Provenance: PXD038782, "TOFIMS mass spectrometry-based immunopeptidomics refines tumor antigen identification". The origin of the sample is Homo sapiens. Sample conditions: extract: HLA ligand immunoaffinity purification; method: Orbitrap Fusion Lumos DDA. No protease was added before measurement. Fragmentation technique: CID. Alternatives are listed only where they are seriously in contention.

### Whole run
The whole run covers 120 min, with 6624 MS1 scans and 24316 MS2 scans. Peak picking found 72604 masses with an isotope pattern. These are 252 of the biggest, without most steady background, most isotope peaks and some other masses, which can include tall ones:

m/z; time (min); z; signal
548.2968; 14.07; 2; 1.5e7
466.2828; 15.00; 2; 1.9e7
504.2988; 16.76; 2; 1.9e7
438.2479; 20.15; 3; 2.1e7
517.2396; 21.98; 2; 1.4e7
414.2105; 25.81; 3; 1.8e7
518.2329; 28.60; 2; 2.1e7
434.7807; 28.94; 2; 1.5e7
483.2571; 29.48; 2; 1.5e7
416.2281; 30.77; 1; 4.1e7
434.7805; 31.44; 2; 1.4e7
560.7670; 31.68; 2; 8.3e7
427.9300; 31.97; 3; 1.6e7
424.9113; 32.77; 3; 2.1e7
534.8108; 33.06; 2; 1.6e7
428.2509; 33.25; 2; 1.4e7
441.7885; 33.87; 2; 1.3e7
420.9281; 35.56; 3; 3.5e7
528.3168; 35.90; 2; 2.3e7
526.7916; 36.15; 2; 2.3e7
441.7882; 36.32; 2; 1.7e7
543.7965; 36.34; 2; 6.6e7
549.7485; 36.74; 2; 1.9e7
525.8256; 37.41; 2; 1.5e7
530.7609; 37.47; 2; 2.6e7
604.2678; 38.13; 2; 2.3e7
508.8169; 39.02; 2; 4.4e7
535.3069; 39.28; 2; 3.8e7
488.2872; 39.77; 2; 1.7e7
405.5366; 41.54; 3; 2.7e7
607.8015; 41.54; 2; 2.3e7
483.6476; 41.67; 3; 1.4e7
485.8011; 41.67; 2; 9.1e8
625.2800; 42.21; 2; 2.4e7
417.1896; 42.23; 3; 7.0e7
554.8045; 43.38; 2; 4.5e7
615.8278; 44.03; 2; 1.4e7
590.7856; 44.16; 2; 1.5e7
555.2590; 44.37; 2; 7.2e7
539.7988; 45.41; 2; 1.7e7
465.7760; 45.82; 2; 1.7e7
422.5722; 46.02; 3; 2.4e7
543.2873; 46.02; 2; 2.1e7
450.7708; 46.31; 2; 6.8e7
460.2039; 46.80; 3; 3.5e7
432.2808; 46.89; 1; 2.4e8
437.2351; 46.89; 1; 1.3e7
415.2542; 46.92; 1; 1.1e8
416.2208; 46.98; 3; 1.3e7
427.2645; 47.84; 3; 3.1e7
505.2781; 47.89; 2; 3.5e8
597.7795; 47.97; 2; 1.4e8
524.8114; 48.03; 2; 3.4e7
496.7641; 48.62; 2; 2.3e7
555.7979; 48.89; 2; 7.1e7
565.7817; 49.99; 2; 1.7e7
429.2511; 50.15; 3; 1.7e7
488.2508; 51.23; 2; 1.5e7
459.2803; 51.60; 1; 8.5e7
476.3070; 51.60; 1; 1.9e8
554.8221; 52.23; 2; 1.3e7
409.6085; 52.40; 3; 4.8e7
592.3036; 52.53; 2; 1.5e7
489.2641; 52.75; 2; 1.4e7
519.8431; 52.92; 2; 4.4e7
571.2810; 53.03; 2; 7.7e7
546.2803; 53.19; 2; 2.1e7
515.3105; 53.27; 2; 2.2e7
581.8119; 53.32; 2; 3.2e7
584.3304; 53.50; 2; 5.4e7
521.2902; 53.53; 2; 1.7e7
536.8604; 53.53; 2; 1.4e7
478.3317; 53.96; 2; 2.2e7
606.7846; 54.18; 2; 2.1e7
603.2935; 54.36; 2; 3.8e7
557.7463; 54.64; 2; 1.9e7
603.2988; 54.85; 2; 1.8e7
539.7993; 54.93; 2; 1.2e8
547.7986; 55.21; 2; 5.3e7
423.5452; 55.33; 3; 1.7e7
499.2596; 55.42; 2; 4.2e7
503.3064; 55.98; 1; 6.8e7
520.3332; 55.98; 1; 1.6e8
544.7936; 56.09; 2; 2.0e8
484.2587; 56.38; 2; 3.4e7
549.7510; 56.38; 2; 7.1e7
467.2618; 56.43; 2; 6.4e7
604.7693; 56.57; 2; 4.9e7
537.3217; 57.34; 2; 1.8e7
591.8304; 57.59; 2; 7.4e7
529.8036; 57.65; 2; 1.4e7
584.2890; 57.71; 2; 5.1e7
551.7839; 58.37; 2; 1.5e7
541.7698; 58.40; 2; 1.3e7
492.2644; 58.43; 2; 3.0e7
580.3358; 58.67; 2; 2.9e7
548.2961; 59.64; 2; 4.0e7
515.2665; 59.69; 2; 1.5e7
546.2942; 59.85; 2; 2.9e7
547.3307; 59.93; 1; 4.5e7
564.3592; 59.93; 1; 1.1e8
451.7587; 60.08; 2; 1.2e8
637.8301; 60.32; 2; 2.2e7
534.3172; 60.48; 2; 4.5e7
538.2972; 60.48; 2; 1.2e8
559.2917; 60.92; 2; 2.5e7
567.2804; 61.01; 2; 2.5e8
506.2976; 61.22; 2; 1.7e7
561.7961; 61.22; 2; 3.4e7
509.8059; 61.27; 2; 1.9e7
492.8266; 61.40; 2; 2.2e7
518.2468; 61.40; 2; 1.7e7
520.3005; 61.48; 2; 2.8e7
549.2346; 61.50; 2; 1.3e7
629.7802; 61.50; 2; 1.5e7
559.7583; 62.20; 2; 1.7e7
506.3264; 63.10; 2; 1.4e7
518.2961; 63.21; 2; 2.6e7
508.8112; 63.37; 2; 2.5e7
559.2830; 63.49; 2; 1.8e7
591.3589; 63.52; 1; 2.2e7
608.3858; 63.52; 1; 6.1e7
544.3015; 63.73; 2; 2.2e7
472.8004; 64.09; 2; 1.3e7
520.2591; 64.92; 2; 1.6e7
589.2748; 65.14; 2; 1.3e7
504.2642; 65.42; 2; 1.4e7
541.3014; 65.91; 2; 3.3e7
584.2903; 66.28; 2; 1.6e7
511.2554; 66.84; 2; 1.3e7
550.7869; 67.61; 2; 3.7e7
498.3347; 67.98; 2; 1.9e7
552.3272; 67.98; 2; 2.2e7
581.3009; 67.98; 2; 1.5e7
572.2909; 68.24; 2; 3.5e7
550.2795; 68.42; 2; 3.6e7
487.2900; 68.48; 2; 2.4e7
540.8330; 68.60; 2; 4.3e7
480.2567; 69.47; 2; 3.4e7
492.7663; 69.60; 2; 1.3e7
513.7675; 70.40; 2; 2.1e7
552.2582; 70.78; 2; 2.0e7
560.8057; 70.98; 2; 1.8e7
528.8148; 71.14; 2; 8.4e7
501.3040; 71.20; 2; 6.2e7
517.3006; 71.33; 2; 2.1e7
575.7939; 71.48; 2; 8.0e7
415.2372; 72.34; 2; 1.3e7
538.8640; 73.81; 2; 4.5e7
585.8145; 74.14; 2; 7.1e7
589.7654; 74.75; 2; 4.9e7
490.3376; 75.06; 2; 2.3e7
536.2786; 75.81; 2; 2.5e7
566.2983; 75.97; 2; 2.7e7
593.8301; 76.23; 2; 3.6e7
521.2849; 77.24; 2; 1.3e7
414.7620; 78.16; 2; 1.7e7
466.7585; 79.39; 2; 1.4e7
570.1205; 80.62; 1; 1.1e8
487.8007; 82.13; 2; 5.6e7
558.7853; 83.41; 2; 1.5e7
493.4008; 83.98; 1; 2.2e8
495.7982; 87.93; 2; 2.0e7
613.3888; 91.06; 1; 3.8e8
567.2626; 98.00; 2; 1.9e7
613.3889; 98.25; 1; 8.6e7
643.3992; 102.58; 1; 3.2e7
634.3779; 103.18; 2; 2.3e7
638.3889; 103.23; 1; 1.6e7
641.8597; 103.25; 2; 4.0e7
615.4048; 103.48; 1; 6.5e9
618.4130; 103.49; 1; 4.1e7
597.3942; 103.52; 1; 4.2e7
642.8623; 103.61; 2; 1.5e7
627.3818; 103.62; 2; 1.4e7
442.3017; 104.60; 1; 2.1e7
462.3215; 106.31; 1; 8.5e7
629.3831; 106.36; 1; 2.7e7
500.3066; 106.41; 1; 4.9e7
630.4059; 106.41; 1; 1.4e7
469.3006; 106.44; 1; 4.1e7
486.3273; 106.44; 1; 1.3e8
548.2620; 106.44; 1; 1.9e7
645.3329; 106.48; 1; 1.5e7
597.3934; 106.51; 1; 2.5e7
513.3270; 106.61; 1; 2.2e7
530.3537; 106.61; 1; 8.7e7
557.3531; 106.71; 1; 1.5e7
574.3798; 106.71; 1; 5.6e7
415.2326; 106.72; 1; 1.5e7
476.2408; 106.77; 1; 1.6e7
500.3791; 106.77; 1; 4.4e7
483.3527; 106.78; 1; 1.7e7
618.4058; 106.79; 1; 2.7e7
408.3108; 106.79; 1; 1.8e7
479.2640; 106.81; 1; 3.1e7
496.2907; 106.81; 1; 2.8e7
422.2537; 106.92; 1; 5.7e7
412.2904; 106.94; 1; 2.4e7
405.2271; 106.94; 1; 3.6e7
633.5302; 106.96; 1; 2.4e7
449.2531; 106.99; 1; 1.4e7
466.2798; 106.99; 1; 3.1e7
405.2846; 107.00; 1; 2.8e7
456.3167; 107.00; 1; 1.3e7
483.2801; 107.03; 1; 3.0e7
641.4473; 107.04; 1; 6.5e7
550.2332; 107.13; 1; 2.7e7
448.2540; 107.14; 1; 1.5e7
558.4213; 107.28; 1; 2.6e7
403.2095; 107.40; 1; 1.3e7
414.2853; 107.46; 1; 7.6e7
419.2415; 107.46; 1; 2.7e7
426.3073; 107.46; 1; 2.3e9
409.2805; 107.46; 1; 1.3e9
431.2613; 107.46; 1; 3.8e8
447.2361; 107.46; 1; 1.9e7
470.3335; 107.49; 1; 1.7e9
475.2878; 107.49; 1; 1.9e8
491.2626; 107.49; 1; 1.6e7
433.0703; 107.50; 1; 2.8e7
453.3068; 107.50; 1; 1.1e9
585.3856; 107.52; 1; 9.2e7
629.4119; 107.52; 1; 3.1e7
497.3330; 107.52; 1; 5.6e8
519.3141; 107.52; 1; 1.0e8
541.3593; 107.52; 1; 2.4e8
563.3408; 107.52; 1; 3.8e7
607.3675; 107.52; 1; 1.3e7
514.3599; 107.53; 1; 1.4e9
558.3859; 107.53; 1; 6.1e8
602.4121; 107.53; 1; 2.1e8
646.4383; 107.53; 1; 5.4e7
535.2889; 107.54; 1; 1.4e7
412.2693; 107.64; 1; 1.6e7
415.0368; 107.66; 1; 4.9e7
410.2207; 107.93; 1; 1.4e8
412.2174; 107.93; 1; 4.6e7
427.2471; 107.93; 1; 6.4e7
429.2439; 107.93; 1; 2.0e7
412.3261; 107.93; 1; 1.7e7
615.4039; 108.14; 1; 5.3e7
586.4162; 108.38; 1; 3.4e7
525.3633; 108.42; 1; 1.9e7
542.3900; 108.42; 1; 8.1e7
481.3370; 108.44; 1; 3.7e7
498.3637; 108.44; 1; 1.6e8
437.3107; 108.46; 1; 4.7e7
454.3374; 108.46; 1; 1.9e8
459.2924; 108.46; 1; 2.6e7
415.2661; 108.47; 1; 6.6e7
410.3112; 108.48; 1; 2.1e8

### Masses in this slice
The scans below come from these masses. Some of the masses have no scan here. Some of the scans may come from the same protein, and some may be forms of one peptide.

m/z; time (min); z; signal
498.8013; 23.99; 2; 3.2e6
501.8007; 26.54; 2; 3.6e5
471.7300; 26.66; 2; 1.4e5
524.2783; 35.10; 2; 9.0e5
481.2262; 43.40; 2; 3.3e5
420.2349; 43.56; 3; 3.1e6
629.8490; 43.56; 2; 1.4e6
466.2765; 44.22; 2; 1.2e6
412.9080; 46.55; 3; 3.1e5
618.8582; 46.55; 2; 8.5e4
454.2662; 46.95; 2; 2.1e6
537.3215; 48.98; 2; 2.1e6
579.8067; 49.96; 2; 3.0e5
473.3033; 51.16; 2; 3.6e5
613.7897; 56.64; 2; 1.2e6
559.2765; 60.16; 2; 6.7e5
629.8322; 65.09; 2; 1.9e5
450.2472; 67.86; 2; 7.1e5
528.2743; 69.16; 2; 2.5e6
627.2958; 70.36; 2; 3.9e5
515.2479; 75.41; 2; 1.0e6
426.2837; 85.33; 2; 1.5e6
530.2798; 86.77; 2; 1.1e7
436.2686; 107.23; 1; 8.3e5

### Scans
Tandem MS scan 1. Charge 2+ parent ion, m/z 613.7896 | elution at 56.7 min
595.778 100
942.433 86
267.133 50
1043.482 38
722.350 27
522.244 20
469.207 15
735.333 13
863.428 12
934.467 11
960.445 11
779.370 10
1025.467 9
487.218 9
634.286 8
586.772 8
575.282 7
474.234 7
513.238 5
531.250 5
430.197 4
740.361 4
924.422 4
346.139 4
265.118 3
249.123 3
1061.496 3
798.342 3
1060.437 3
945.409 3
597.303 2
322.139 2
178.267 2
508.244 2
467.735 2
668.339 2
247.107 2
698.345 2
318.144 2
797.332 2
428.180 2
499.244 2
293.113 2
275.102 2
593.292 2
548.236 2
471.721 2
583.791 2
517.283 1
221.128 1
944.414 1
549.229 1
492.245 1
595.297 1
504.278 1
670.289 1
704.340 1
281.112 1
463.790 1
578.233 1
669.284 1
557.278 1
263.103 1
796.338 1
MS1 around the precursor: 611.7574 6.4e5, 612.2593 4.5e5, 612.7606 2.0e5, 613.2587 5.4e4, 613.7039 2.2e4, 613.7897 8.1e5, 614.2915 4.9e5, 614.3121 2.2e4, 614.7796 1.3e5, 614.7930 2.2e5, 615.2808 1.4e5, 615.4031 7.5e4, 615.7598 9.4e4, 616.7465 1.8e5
Best hit: EYAKTFGYTF
Estimated probability: 0.99
Source protein: Meiosis regulator and mRNA stability factor 1 (MARF1, Q9Y4F3)
Ion assignments: 267.13 = y2, 430.20 = y3, 487.22 = y4, 634.29 = y5, 735.33 = y6, 863.43 = y7, 934.47 = y8, 467.74 = y8(2+), 293.11 = b2, 492.25 = b4, 593.29 = b5, 740.36 = b6, 960.45 = b8, 1061.50 = b9, 531.25 = b9(2+), 249.12 = y2-H2O, 469.21 = y4-H2O, 275.10 = b2-H2O, 346.14 = b3-H2O, 474.23 = b4-H2O, 575.28 = b5-H2O, 722.35 = b6-H2O, 779.37 = b7-H2O, 942.43 = b8-H2O, 471.72 = b8-H2O(2+), 1043.48 = b9-H2O, 522.24 = b9-H2O(2+), 265.12 = a2, 322.14 = internal-GYT

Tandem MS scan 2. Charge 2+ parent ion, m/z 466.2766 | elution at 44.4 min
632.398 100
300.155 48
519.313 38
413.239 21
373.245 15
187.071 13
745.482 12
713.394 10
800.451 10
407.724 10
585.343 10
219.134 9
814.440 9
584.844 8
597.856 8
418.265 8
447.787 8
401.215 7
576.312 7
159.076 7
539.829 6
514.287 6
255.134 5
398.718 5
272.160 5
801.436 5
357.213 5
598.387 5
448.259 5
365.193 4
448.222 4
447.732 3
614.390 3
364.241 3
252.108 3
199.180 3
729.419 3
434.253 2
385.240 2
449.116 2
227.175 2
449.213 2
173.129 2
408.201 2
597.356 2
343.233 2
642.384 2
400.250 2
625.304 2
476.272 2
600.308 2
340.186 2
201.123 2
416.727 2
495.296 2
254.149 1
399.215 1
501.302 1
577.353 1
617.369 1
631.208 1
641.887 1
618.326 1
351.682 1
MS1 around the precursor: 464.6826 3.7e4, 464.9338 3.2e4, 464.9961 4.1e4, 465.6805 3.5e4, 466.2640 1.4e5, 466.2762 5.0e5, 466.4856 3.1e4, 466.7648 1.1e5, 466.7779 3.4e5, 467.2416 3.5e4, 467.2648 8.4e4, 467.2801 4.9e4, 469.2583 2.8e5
Best hit: DAIITKASI
Estimated probability: 0.99
Source protein: Ubiquitin carboxyl-terminal hydrolase 22 (USP22, Q9UPT9)
Ion assignments: 219.13 = y2, 418.27 = y4, 519.31 = y5, 632.40 = y6, 745.48 = y7, 373.25 = y7(2+), 187.07 = b2, 300.16 = b3, 413.24 = b4, 514.29 = b5, 642.38 = b6, 357.21 = b7(2+), 800.45 = b8, 201.12 = y2-H2O, 501.30 = y5-H2O, 614.39 = y6-H2O, 364.24 = y7-H2O(2+), 159.08 = a2, 272.16 = a3, 199.18 = internal-II-CO, 227.18 = internal-II, 343.23 = internal-ITK
Another precursor seems to contribute: DALRSGLTV, charge 2, m/z 466.26; its peaks: 476.27 = y5, 600.31 = b6, 713.39 = b7, 814.44 = b8

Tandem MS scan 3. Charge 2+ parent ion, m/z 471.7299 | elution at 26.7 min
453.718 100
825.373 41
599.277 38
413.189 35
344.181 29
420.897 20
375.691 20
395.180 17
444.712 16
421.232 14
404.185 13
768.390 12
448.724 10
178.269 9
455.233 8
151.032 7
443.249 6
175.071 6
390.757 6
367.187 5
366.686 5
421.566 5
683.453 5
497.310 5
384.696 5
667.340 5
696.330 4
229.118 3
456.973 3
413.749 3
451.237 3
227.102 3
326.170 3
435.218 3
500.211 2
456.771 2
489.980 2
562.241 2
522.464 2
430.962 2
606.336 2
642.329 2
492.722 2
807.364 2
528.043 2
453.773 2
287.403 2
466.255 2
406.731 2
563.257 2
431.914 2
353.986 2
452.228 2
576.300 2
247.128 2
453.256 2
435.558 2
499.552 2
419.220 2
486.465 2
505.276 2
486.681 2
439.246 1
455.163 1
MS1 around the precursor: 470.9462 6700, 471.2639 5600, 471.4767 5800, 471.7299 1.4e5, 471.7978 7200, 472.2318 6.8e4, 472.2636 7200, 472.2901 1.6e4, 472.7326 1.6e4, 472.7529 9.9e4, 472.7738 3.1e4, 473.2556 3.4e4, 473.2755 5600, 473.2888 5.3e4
Best hit: SSTSHVPEV
Estimated probability: 0.99
Source protein: Fatty acid synthase (FASN, P49327)
Ion assignments: 247.13 = y2, 344.18 = y3, 443.25 = y4, 667.34 = y6, 768.39 = y7, 384.70 = y7(2+), 175.07 = b2, 500.21 = b5, 599.28 = b6, 696.33 = b7, 825.37 = b8, 413.19 = b8(2+), 229.12 = y2-H2O, 326.17 = y3-H2O, 375.69 = y7-H2O(2+), 807.36 = b8-H2O, 404.19 = b8-H2O(2+), 227.10 = internal-PE

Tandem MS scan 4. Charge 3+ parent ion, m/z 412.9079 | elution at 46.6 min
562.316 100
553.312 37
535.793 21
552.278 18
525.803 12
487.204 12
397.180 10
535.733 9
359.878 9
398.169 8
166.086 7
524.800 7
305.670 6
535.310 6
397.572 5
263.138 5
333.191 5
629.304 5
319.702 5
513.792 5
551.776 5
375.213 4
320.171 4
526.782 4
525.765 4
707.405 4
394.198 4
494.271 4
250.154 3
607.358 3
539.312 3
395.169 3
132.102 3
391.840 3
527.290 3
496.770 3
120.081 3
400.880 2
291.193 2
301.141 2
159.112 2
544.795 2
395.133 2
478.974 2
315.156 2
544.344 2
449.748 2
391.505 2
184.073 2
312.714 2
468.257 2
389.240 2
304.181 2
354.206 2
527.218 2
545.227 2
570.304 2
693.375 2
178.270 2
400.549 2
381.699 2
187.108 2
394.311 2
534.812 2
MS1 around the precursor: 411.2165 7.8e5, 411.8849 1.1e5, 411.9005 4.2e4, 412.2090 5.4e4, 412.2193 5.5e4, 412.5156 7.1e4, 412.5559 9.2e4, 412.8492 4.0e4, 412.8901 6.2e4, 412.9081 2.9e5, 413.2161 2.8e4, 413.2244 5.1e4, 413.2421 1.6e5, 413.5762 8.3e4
Best hit: LPRYYKNIGL
Estimated probability: 0.99
Source protein: Small ribosomal subunit protein uS17 (RPS11, P62280)
Ion assignments: 132.10 = y1, 544.34 = y5, 707.41 = y6, 354.21 = y6(2+), 513.79 = y8(2+), 562.32 = y9(2+), 375.21 = y9(3+), 693.38 = b5, 468.26 = b7(2+), 524.80 = b8(2+), 553.31 = b9(2+), 544.80 = b9-NH3(2+), 320.17 = internal-RY

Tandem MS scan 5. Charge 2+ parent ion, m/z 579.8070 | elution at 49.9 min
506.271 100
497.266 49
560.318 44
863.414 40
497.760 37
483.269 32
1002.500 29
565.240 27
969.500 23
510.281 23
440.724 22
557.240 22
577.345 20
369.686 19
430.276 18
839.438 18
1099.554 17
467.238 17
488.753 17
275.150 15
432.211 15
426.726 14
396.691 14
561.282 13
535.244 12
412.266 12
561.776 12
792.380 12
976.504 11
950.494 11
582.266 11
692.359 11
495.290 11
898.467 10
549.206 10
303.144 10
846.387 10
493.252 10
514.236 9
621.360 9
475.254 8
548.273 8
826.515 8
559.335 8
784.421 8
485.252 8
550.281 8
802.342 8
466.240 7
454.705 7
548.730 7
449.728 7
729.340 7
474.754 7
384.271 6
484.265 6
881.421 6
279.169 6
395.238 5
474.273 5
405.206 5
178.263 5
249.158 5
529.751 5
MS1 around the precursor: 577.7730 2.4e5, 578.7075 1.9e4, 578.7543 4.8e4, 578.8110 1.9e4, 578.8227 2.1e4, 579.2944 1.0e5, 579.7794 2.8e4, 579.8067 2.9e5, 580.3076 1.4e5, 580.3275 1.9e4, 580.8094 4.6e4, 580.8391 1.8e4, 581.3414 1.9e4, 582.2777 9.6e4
Best hit: RYFDRAALF
Estimated probability: 0.99
Source protein: WD repeat-containing protein 11 (WDR11, Q9BZH6)
Ion assignments: 279.17 = y2, 577.35 = y5, 839.44 = y7, 1002.50 = y8, 467.24 = b3, 582.27 = b4, 369.69 = b5(2+), 405.21 = b6(2+), 440.72 = b7(2+), 497.27 = b8(2+), 560.32 = y5-NH3, 303.14 = b2-NH3, 565.24 = b4-NH3, 792.38 = b6-NH3, 396.69 = b6-NH3(2+), 863.41 = b7-NH3, 432.21 = b7-NH3(2+), 976.50 = b8-NH3, 488.75 = b8-NH3(2+), 412.27 = internal-RAAL

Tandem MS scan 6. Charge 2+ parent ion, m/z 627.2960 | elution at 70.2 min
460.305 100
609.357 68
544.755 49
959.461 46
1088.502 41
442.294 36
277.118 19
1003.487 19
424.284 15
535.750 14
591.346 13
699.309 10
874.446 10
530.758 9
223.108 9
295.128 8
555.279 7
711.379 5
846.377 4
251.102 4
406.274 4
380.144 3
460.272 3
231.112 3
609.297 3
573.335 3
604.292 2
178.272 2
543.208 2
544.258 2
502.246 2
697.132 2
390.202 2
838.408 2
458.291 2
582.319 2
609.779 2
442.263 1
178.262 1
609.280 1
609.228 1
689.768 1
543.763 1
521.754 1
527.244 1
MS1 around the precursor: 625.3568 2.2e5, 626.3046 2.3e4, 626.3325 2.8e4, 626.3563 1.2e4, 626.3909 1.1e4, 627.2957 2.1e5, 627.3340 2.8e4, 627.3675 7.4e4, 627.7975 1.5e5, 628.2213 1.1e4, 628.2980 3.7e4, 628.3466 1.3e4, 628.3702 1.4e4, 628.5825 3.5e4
Best hit: SYEYRFLEF
Estimated probability: 0.99
Source protein: Raftlin (RFTN1, Q14699)
Ion assignments: 295.13 = y2, 555.28 = y4, 711.38 = y5, 874.45 = y6, 1003.49 = y7, 502.25 = y7(2+), 251.10 = b2, 380.14 = b3, 543.21 = b4, 699.31 = b5, 846.38 = b6, 959.46 = b7, 1088.50 = b8, 544.76 = b8(2+), 277.12 = y2-H2O, 390.20 = y3-H2O, 535.75 = b8-H2O(2+), 223.11 = a2

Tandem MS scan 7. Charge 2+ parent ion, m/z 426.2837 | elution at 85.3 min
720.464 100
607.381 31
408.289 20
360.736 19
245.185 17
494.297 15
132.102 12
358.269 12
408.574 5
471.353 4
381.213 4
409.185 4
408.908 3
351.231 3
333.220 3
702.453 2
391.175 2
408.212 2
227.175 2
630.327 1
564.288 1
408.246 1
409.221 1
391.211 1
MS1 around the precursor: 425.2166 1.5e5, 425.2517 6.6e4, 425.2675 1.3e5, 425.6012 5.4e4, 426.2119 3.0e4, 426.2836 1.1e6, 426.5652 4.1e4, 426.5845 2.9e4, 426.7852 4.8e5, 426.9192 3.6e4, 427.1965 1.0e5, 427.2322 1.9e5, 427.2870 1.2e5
Best hit: SPPVILLI
Estimated probability: 0.90
Other candidates: VPPSLLLL 0.05
Different peptides fit this precursor.
Source protein: Major prion protein (PRNP, P04156)
Ion assignments, assuming the first: 132.10 = y1, 245.19 = y2, 358.27 = y3, 471.35 = y4, 381.21 = b4, 494.30 = b5, 607.38 = b6, 720.46 = b7, 227.18 = y2-H2O, 702.45 = b7-H2O

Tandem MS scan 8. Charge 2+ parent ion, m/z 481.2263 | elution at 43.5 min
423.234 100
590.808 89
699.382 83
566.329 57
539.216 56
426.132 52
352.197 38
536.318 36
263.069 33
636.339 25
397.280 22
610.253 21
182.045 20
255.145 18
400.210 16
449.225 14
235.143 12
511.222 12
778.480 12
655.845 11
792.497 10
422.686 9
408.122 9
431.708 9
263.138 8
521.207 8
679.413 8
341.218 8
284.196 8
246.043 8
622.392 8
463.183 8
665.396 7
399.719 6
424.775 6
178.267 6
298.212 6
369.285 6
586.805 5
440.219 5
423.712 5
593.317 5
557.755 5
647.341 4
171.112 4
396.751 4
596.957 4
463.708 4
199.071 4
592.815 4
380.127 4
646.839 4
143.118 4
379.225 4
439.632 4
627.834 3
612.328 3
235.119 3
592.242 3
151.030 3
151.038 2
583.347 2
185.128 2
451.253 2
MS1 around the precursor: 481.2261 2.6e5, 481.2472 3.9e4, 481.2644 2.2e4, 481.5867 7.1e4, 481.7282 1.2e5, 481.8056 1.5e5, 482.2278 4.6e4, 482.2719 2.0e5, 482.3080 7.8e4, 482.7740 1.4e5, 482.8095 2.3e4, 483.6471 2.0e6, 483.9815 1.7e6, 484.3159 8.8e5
Best hit: DM(ox)YLAPHV
Estimated probability: 0.99
Source protein: COP9 signalosome complex subunit 1 (GPS1, Q13098)
Ion assignments: 255.15 = y2, 352.20 = y3, 423.23 = y4, 536.32 = y5, 699.38 = y6, 423.71 = y7(2+), 263.07 = b2, 426.13 = b3, 539.22 = b4, 610.25 = b5, 422.69 = b7(2+), 199.07 = b2-CH4SO, 408.12 = b3-H2O, 521.21 = b4-H2O, 592.24 = b5-H2O, 511.22 = a4, 449.23 = parent-CH4SO(2+), 185.13 = internal-LA, 235.12 = internal-PH

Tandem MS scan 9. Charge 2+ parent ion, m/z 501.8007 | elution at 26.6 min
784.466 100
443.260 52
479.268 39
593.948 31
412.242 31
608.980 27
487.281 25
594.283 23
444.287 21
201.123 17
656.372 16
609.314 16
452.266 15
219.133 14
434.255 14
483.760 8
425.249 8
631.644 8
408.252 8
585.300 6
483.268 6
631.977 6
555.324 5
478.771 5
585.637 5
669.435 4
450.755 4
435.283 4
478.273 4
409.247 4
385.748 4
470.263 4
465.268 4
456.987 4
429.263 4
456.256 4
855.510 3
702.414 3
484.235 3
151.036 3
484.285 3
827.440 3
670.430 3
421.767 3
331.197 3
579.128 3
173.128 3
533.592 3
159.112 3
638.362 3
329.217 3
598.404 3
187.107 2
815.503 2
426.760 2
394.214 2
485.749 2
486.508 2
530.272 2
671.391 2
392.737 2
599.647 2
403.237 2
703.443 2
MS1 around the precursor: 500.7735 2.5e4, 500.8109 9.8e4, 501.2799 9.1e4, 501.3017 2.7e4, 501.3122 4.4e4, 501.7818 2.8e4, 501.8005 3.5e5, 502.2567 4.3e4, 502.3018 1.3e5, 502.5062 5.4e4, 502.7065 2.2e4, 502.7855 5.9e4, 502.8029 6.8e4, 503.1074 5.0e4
Best hit: DAIRVTKTV
Estimated probability: 0.99
Source protein: WD repeat-containing protein 11 (WDR11, Q9BZH6)
Ion assignments: 219.13 = y2, 703.44 = y6, 444.29 = y8(2+), 456.26 = b4, 555.32 = b5, 656.37 = b6, 784.47 = b7, 392.74 = b7(2+), 443.26 = b8(2+), 201.12 = y2-H2O, 329.22 = y3-H2O, 435.28 = y8-H2O(2+), 638.36 = b6-H2O, 434.26 = b8-H2O(2+), 331.20 = internal-TKT

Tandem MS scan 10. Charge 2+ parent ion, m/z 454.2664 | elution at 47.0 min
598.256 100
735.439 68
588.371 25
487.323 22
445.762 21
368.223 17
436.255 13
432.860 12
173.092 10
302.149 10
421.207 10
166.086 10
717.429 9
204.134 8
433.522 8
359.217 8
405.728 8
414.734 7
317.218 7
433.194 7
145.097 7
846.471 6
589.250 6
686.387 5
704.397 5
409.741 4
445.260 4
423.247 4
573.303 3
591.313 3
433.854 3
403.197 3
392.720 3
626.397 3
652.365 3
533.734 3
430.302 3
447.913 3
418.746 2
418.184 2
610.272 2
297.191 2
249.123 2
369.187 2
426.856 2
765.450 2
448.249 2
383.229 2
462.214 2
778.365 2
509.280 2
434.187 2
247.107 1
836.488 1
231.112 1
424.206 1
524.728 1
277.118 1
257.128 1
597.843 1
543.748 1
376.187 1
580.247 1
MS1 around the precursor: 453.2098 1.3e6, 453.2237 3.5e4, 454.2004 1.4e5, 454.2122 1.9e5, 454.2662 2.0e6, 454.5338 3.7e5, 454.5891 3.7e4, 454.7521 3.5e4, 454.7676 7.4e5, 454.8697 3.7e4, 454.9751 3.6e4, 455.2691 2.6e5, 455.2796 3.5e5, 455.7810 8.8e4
Best hit: GYVTGIIGK
Estimated probability: 0.98
Source protein: Arylsulfatase G (ARSG, Q96EG1)
Ion assignments: 204.13 = y2, 317.22 = y3, 430.30 = y4, 487.32 = y5, 588.37 = y6, 421.21 = b4, 591.31 = b6, 704.40 = b7, 302.15 = b3-H2O, 403.20 = b4-H2O, 573.30 = b6-H2O, 686.39 = b7-H2O, 445.26 = parent-H2O(2+)

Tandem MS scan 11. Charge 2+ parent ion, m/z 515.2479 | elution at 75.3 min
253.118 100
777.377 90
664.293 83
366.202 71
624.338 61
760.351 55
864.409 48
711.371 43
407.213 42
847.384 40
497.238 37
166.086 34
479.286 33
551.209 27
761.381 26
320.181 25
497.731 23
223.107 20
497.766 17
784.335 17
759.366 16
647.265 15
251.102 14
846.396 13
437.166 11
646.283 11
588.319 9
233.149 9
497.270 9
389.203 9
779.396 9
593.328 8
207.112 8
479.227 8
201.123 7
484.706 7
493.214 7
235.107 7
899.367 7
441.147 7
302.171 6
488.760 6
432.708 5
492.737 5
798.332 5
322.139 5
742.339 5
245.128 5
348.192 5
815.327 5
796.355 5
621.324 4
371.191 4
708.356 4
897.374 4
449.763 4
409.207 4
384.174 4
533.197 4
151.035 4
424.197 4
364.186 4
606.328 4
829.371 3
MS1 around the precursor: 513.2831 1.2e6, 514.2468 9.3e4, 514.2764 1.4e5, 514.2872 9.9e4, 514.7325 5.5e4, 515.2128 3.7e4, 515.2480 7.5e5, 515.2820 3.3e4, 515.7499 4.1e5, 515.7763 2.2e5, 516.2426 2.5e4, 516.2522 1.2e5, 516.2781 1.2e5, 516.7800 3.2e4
Best hit: SYADNILSF
Estimated probability: 0.99
Source protein: WD repeat-containing protein 11 (WDR11, Q9BZH6)
Ion assignments: 166.09 = y1, 253.12 = y2, 366.20 = y3, 479.29 = y4, 593.33 = y5, 708.36 = y6, 779.40 = y7, 251.10 = b2, 322.14 = b3, 437.17 = b4, 551.21 = b5, 664.29 = b6, 777.38 = b7, 864.41 = b8, 235.11 = y2-H2O, 348.19 = y3-H2O, 761.38 = y7-H2O, 533.20 = b5-H2O, 646.28 = b6-H2O, 647.27 = b6-NH3, 759.37 = b7-H2O, 760.35 = b7-NH3, 846.40 = b8-H2O, 847.38 = b8-NH3, 223.11 = a2, 201.12 = internal-LS

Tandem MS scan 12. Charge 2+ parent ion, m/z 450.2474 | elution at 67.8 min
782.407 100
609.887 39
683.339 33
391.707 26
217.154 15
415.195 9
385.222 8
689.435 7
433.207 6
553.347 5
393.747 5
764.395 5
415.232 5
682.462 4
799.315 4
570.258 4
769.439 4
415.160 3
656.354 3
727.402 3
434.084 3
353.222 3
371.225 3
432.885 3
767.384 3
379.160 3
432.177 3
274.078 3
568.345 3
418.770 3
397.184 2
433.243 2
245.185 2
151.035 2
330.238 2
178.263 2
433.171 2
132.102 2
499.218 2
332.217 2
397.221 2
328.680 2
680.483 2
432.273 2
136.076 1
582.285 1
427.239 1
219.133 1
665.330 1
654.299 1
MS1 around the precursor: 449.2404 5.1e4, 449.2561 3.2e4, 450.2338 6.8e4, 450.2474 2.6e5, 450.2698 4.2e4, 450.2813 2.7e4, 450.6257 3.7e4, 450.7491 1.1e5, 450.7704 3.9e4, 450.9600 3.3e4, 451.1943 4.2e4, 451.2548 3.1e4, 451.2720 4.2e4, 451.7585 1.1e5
Best hit: TAYYALVV
Estimated probability: 0.99
Source protein: Fatty acid synthase (FASN, P49327)
Ion assignments: 217.15 = y2, 330.24 = y3, 727.40 = y6, 499.22 = b4, 570.26 = b5, 683.34 = b6, 782.41 = b7, 665.33 = b6-H2O, 764.40 = b7-H2O, 136.08 = imm Y

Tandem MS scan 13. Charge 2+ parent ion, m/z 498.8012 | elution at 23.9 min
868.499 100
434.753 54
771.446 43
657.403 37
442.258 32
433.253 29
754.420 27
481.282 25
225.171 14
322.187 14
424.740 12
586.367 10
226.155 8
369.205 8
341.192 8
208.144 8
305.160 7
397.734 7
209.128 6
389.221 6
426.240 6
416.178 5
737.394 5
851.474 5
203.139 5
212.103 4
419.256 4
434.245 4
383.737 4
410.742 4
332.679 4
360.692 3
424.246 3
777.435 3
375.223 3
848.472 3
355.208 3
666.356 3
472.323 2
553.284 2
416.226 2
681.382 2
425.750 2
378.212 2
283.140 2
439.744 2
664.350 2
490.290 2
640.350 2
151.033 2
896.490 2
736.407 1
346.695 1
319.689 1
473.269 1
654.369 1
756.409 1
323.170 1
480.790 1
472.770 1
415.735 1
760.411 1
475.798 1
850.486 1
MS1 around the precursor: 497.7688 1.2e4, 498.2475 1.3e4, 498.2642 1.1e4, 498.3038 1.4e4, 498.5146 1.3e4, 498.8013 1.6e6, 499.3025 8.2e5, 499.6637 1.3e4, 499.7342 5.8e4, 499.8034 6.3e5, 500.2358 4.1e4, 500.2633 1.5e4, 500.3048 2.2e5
Best hit: KPNANRIAL
Estimated probability: 0.99
Source protein: Galectin-3 (LGALS3, P17931)
Ion assignments: 203.14 = y2, 472.32 = y4, 586.37 = y5, 657.40 = y6, 771.45 = y7, 868.50 = y8, 434.75 = y8(2+), 226.16 = b2, 681.38 = b6, 341.19 = b6(2+), 397.73 = b7(2+), 433.25 = b8(2+), 754.42 = y7-NH3, 851.47 = y8-NH3, 426.24 = y8-NH3(2+), 208.14 = b2-H2O, 209.13 = b2-NH3, 322.19 = b3-H2O, 323.17 = b3-NH3, 664.35 = b6-NH3, 332.68 = b6-NH3(2+), 777.44 = b7-NH3, 389.22 = b7-NH3(2+), 848.47 = b8-NH3, 424.25 = b8-H2O(2+), 424.74 = b8-NH3(2+), 490.29 = parent-NH3(2+), 212.10 = internal-PN, 283.14 = internal-PNA, 553.28 = internal-PNANR

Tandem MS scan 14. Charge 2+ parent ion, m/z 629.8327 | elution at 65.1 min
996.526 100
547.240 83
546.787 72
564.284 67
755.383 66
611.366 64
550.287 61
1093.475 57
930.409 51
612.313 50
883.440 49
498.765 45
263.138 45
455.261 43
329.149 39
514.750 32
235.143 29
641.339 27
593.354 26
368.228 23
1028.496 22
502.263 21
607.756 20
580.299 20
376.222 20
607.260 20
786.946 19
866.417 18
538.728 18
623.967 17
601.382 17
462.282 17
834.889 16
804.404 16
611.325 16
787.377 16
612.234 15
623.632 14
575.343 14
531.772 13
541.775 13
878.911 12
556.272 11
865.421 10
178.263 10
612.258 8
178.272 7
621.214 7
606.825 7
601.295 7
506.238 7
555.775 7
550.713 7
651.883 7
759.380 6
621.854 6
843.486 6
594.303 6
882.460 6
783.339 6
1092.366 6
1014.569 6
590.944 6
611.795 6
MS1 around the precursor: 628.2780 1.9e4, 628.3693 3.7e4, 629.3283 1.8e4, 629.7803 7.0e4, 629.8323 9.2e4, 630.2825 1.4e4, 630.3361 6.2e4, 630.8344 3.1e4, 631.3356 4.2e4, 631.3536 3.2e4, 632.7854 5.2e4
Best hit: VYLQNWSHVL
Estimated probability: 0.99
Source protein: COP9 signalosome complex subunit 1 (GPS1, Q13098)
Ion assignments: 368.23 = y3, 455.26 = y4, 641.34 = y5, 755.38 = y6, 883.44 = y7, 996.53 = y8, 498.77 = y8(2+), 580.30 = y9(2+), 263.14 = b2, 376.22 = b3, 804.40 = b6, 1028.50 = b8, 514.75 = b8(2+), 564.28 = b9(2+), 866.42 = y7-NH3, 601.30 = b5-NH3, 787.38 = b6-NH3, 506.24 = b8-NH3(2+), 555.78 = b9-NH3(2+), 235.14 = a2

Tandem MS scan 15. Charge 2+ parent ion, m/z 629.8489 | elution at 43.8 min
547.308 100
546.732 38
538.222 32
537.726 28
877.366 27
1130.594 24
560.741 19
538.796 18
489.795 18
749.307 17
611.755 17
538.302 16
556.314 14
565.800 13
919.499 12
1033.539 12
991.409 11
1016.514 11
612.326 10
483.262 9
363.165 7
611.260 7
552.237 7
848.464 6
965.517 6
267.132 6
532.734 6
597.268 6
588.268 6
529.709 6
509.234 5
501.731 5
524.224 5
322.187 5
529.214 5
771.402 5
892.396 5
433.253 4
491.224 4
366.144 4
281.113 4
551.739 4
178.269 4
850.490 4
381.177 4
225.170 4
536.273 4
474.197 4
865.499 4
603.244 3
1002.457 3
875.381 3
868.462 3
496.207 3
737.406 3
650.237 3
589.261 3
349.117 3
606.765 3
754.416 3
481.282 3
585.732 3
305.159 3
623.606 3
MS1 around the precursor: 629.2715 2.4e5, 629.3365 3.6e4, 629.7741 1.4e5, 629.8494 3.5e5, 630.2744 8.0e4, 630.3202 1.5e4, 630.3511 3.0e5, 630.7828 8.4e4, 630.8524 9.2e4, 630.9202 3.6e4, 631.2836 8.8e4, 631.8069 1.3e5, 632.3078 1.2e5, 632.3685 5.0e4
Relative to scan 13, the neutral mass is about 262.10 Da heavier. Shared peaks include scan 13's b8(2+). Shifted by that mass, divided by the ion's charge: that scan's y5 to 848.46 (y7 here), y6 to 919.50 (y8 here), y7 to 1033.54 (y9 here), y8 to 1130.59 (y10 here), y8(2+) to 565.80 (y10(2+) here).
Best hit: KPNANRIALDF
Estimated probability: 0.99
Source protein: Galectin-3 (LGALS3, P17931)
Ion assignments: 281.11 = y2, 848.46 = y7, 919.50 = y8, 1033.54 = y9, 1130.59 = y10, 565.80 = y10(2+), 865.50 = b8, 433.25 = b8(2+), 489.80 = b9(2+), 547.31 = b10(2+), 1016.51 = y9-NH3, 322.19 = b3-H2O, 481.28 = b9-NH3(2+), 538.30 = b10-H2O(2+), 538.80 = b10-NH3(2+)

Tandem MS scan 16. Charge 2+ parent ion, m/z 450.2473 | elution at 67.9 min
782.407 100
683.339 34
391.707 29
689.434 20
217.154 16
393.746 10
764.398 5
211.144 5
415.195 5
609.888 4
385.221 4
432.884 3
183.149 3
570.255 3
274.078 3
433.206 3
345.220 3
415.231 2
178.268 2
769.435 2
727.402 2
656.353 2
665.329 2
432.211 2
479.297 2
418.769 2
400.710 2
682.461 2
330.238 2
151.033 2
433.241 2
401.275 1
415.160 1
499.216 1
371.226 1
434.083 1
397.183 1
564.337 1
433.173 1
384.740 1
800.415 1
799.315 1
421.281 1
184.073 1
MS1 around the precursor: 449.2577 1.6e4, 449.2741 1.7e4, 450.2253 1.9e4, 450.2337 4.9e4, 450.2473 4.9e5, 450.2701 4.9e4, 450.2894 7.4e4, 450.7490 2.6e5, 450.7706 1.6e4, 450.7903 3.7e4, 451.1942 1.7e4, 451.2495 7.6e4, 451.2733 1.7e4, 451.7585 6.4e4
The same precursor as scan 12 and at about the same time. Recurring here: scan 12's b4, b5, b6, b7, y2, y3 and y6.
Best hit: TAYYALVV
Estimated probability: 0.99
Source protein: Fatty acid synthase (FASN, P49327)
Ion assignments: 217.15 = y2, 330.24 = y3, 401.28 = y4, 564.34 = y5, 727.40 = y6, 499.22 = b4, 570.26 = b5, 683.34 = b6, 782.41 = b7, 665.33 = b6-H2O, 764.40 = b7-H2O

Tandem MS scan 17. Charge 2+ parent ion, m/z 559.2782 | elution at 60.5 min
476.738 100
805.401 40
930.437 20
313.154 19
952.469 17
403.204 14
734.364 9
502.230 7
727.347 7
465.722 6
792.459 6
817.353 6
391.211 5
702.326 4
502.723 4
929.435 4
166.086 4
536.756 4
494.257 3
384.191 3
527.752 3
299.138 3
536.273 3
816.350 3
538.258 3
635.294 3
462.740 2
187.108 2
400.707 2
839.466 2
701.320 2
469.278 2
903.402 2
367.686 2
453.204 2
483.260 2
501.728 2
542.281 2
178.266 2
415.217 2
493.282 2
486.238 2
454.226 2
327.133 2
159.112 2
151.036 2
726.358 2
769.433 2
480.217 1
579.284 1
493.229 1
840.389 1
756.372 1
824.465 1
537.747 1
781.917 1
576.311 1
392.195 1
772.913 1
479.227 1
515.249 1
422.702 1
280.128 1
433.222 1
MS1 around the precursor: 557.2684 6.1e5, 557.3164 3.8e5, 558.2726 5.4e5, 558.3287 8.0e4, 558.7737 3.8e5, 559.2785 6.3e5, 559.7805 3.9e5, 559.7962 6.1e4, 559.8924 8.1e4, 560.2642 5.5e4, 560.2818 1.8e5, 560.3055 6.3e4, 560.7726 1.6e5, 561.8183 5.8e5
Best hit: RYAPM(ox)VAFF
Estimated probability: 0.99
Source protein: Multimerin-1 (MMRN1, Q13201)
Ion assignments: 166.09 = y1, 313.15 = y2, 384.19 = y3, 483.26 = y4, 727.35 = y6, 391.21 = b3, 635.29 = b5, 734.36 = b6, 367.69 = b6(2+), 805.40 = b7, 403.20 = b7(2+), 952.47 = b8, 476.74 = b8(2+)
Another precursor seems to contribute: SVLDYFSER, charge 2, m/z 558.27; its peaks: 187.11 = b2, 415.22 = b4, 538.26 = y4, 701.32 = y5, 816.35 = y6, 929.44 = y7

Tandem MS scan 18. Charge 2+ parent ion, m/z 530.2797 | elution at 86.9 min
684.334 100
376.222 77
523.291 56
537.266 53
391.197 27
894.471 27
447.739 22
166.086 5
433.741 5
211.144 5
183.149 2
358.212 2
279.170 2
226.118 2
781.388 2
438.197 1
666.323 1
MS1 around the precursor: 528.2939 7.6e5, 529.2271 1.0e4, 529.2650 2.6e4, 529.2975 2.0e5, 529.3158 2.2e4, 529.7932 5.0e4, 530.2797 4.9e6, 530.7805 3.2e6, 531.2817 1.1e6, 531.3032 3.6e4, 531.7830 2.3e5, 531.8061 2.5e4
Best hit: PQPDVFPLF
Estimated probability: 0.99
Source protein: Protein AATF (AATF, Q9NY61)
Ion assignments: 166.09 = y1, 279.17 = y2, 376.22 = y3, 523.29 = y4, 226.12 = b2, 438.20 = b4, 537.27 = b5, 684.33 = b6, 781.39 = b7, 894.47 = b8, 358.21 = y3-H2O, 666.32 = b6-H2O, 183.15 = internal-PL-CO, 211.14 = internal-PL

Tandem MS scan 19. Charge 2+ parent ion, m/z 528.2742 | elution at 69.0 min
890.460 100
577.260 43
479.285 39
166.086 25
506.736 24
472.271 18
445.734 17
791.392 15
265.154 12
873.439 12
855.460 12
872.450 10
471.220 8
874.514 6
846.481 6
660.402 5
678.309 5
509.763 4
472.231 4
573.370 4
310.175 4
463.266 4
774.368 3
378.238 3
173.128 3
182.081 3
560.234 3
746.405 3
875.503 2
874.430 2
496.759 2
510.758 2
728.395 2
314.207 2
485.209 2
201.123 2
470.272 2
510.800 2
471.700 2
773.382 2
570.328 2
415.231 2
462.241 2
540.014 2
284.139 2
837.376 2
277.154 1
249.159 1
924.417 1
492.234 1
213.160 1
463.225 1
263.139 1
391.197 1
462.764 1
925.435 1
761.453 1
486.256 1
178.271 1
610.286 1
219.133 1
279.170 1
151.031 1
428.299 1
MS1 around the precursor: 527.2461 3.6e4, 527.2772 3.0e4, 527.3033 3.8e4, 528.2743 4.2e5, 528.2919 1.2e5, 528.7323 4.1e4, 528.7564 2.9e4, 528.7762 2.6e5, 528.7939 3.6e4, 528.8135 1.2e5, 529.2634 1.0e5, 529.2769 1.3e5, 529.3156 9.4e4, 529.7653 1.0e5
Best hit: IYNGETLVF
Estimated probability: 0.99
Source protein: Prenylcysteine oxidase 1 (PCYOX1, Q9UHG3)
Ion assignments: 166.09 = y1, 265.15 = y2, 378.24 = y3, 479.29 = y4, 277.15 = b2, 391.20 = b3, 577.26 = b5, 678.31 = b6, 791.39 = b7, 890.46 = b8, 925.44 = y8-NH3, 560.23 = b5-NH3, 773.38 = b7-H2O, 774.37 = b7-NH3, 872.45 = b8-H2O, 873.44 = b8-NH3, 249.16 = a2, 213.16 = internal-LV, 314.21 = internal-TLV

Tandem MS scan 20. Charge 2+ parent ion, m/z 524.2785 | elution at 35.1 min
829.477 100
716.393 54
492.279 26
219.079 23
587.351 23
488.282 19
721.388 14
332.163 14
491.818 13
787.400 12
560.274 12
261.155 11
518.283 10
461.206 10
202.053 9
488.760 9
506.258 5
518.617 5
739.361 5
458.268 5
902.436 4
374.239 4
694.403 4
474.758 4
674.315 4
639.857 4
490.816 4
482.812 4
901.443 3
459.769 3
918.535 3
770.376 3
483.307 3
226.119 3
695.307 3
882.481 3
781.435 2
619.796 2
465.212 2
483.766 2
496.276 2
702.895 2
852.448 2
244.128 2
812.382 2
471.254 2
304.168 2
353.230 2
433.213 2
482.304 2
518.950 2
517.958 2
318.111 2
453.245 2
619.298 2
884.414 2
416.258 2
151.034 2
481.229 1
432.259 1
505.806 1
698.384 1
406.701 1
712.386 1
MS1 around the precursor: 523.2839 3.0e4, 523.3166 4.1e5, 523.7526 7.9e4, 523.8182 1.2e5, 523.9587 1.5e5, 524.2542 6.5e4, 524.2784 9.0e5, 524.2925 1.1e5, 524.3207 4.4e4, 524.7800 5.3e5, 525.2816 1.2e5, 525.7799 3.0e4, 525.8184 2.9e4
Best hit: AM(ox)IEVNINK
Estimated probability: 0.99
Source protein: 3-hydroxy-3-methylglutaryl-coenzyme A reductase (HMGCR, P04035)
Ion assignments: 261.16 = y2, 374.24 = y3, 488.28 = y4, 587.35 = y5, 716.39 = y6, 829.48 = y7, 488.76 = y8(2+), 219.08 = b2, 332.16 = b3, 461.21 = b4, 560.27 = b5, 674.32 = b6, 787.40 = b7, 901.44 = b8, 244.13 = y2-NH3, 471.25 = y4-NH3, 698.38 = y6-H2O, 496.28 = b5-CH4SO, 770.38 = b7-NH3, 884.41 = b8-NH3, 304.17 = a3, 433.21 = a4, 492.28 = parent-CH4SO(2+)

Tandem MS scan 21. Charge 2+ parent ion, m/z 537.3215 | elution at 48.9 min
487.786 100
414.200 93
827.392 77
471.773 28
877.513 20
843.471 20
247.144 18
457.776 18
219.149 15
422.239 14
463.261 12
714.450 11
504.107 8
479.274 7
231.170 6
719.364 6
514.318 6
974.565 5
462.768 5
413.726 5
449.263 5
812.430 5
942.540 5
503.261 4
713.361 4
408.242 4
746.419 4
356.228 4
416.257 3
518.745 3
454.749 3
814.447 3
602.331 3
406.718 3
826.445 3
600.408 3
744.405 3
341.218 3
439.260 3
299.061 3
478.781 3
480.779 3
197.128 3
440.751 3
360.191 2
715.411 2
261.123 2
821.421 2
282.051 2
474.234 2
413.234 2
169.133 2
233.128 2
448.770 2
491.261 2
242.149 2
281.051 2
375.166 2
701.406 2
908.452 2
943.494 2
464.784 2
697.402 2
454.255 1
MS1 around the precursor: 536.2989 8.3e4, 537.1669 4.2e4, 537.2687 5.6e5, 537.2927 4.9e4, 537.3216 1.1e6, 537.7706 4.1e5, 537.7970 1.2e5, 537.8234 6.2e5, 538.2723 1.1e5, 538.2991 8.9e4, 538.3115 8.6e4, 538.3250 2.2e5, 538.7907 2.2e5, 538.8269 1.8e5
Best hit: VPYNKLQVI
Estimated probability: 0.99
Source protein: Complement C1s subcomponent (C1S, P09871)
Ion assignments: 231.17 = y2, 600.41 = y5, 714.45 = y6, 877.51 = y7, 439.26 = y7(2+), 974.57 = y8, 487.79 = y8(2+), 197.13 = b2, 360.19 = b3, 474.23 = b4, 602.33 = b5, 715.41 = b6, 843.47 = b7, 422.24 = b7(2+), 942.54 = b8, 471.77 = b8(2+), 341.22 = y3-H2O, 479.27 = y8-NH3(2+), 697.40 = b6-H2O, 826.45 = b7-NH3, 413.23 = b7-H2O(2+), 413.73 = b7-NH3(2+), 462.77 = b8-H2O(2+), 463.26 = b8-NH3(2+), 169.13 = a2, 233.13 = internal-PY-CO, 242.15 = internal-LQ, 261.12 = internal-PY, 356.23 = internal-NKL, 375.17 = internal-PYN, 503.26 = internal-PYNK, 744.41 = internal-PYNKLQ

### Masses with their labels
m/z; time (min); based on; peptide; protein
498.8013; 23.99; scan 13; KPNANRIAL; LGALS3
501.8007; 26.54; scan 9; DAIRVTKTV; WDR11
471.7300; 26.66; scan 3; SSTSHVPEV; FASN
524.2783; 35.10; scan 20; AM(ox)IEVNINK; HMGCR
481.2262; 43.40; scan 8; DM(ox)YLAPHV; GPS1
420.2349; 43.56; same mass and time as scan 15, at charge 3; KPNANRIALDF; LGALS3
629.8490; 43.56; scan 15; KPNANRIALDF; LGALS3
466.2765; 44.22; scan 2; DAIITKASI; USP22
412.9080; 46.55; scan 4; LPRYYKNIGL; RPS11
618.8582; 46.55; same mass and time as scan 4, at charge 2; LPRYYKNIGL; RPS11
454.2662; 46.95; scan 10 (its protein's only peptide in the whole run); GYVTGIIGK; ARSG (rests on one peptide)
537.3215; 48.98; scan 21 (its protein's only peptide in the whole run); VPYNKLQVI; C1S (rests on one peptide)
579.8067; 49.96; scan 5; RYFDRAALF; WDR11
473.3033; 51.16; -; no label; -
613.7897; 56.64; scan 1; EYAKTFGYTF; MARF1
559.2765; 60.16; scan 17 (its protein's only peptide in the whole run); RYAPM(ox)VAFF; MMRN1 (rests on one peptide)
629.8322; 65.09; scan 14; VYLQNWSHVL; GPS1
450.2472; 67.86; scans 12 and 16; TAYYALVV; FASN
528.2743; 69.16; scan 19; IYNGETLVF; PCYOX1
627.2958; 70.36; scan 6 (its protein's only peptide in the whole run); SYEYRFLEF; RFTN1 (rests on one peptide)
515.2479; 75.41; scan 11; SYADNILSF; WDR11
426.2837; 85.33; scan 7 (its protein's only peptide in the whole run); SPPVILLI; PRNP (rests on one peptide)
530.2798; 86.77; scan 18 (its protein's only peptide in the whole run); PQPDVFPLF; AATF (rests on one peptide)
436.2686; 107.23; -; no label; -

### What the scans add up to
- Scans 3, 12 and 16: 2 peptides of Fatty acid synthase (FASN, P49327). These scans cover residues 1478-1486 and 1654-1661 of its 2511 residues.
- Scans 5, 9 and 11: 3 peptides of WD repeat-containing protein 11 (WDR11, Q9BZH6). These scans cover residues 156-164, 348-356 and 1148-1156 of its 1224 residues.
- Scans 8 and 14: 2 peptides of COP9 signalosome complex subunit 1 (GPS1, Q13098). These scans cover residues 210-219 and 355-362 of its 491 residues.
- Scans 13 and 15: 2 peptides of Galectin-3 (LGALS3, P17931). These scans cover residues 139-149 of its 250 residues.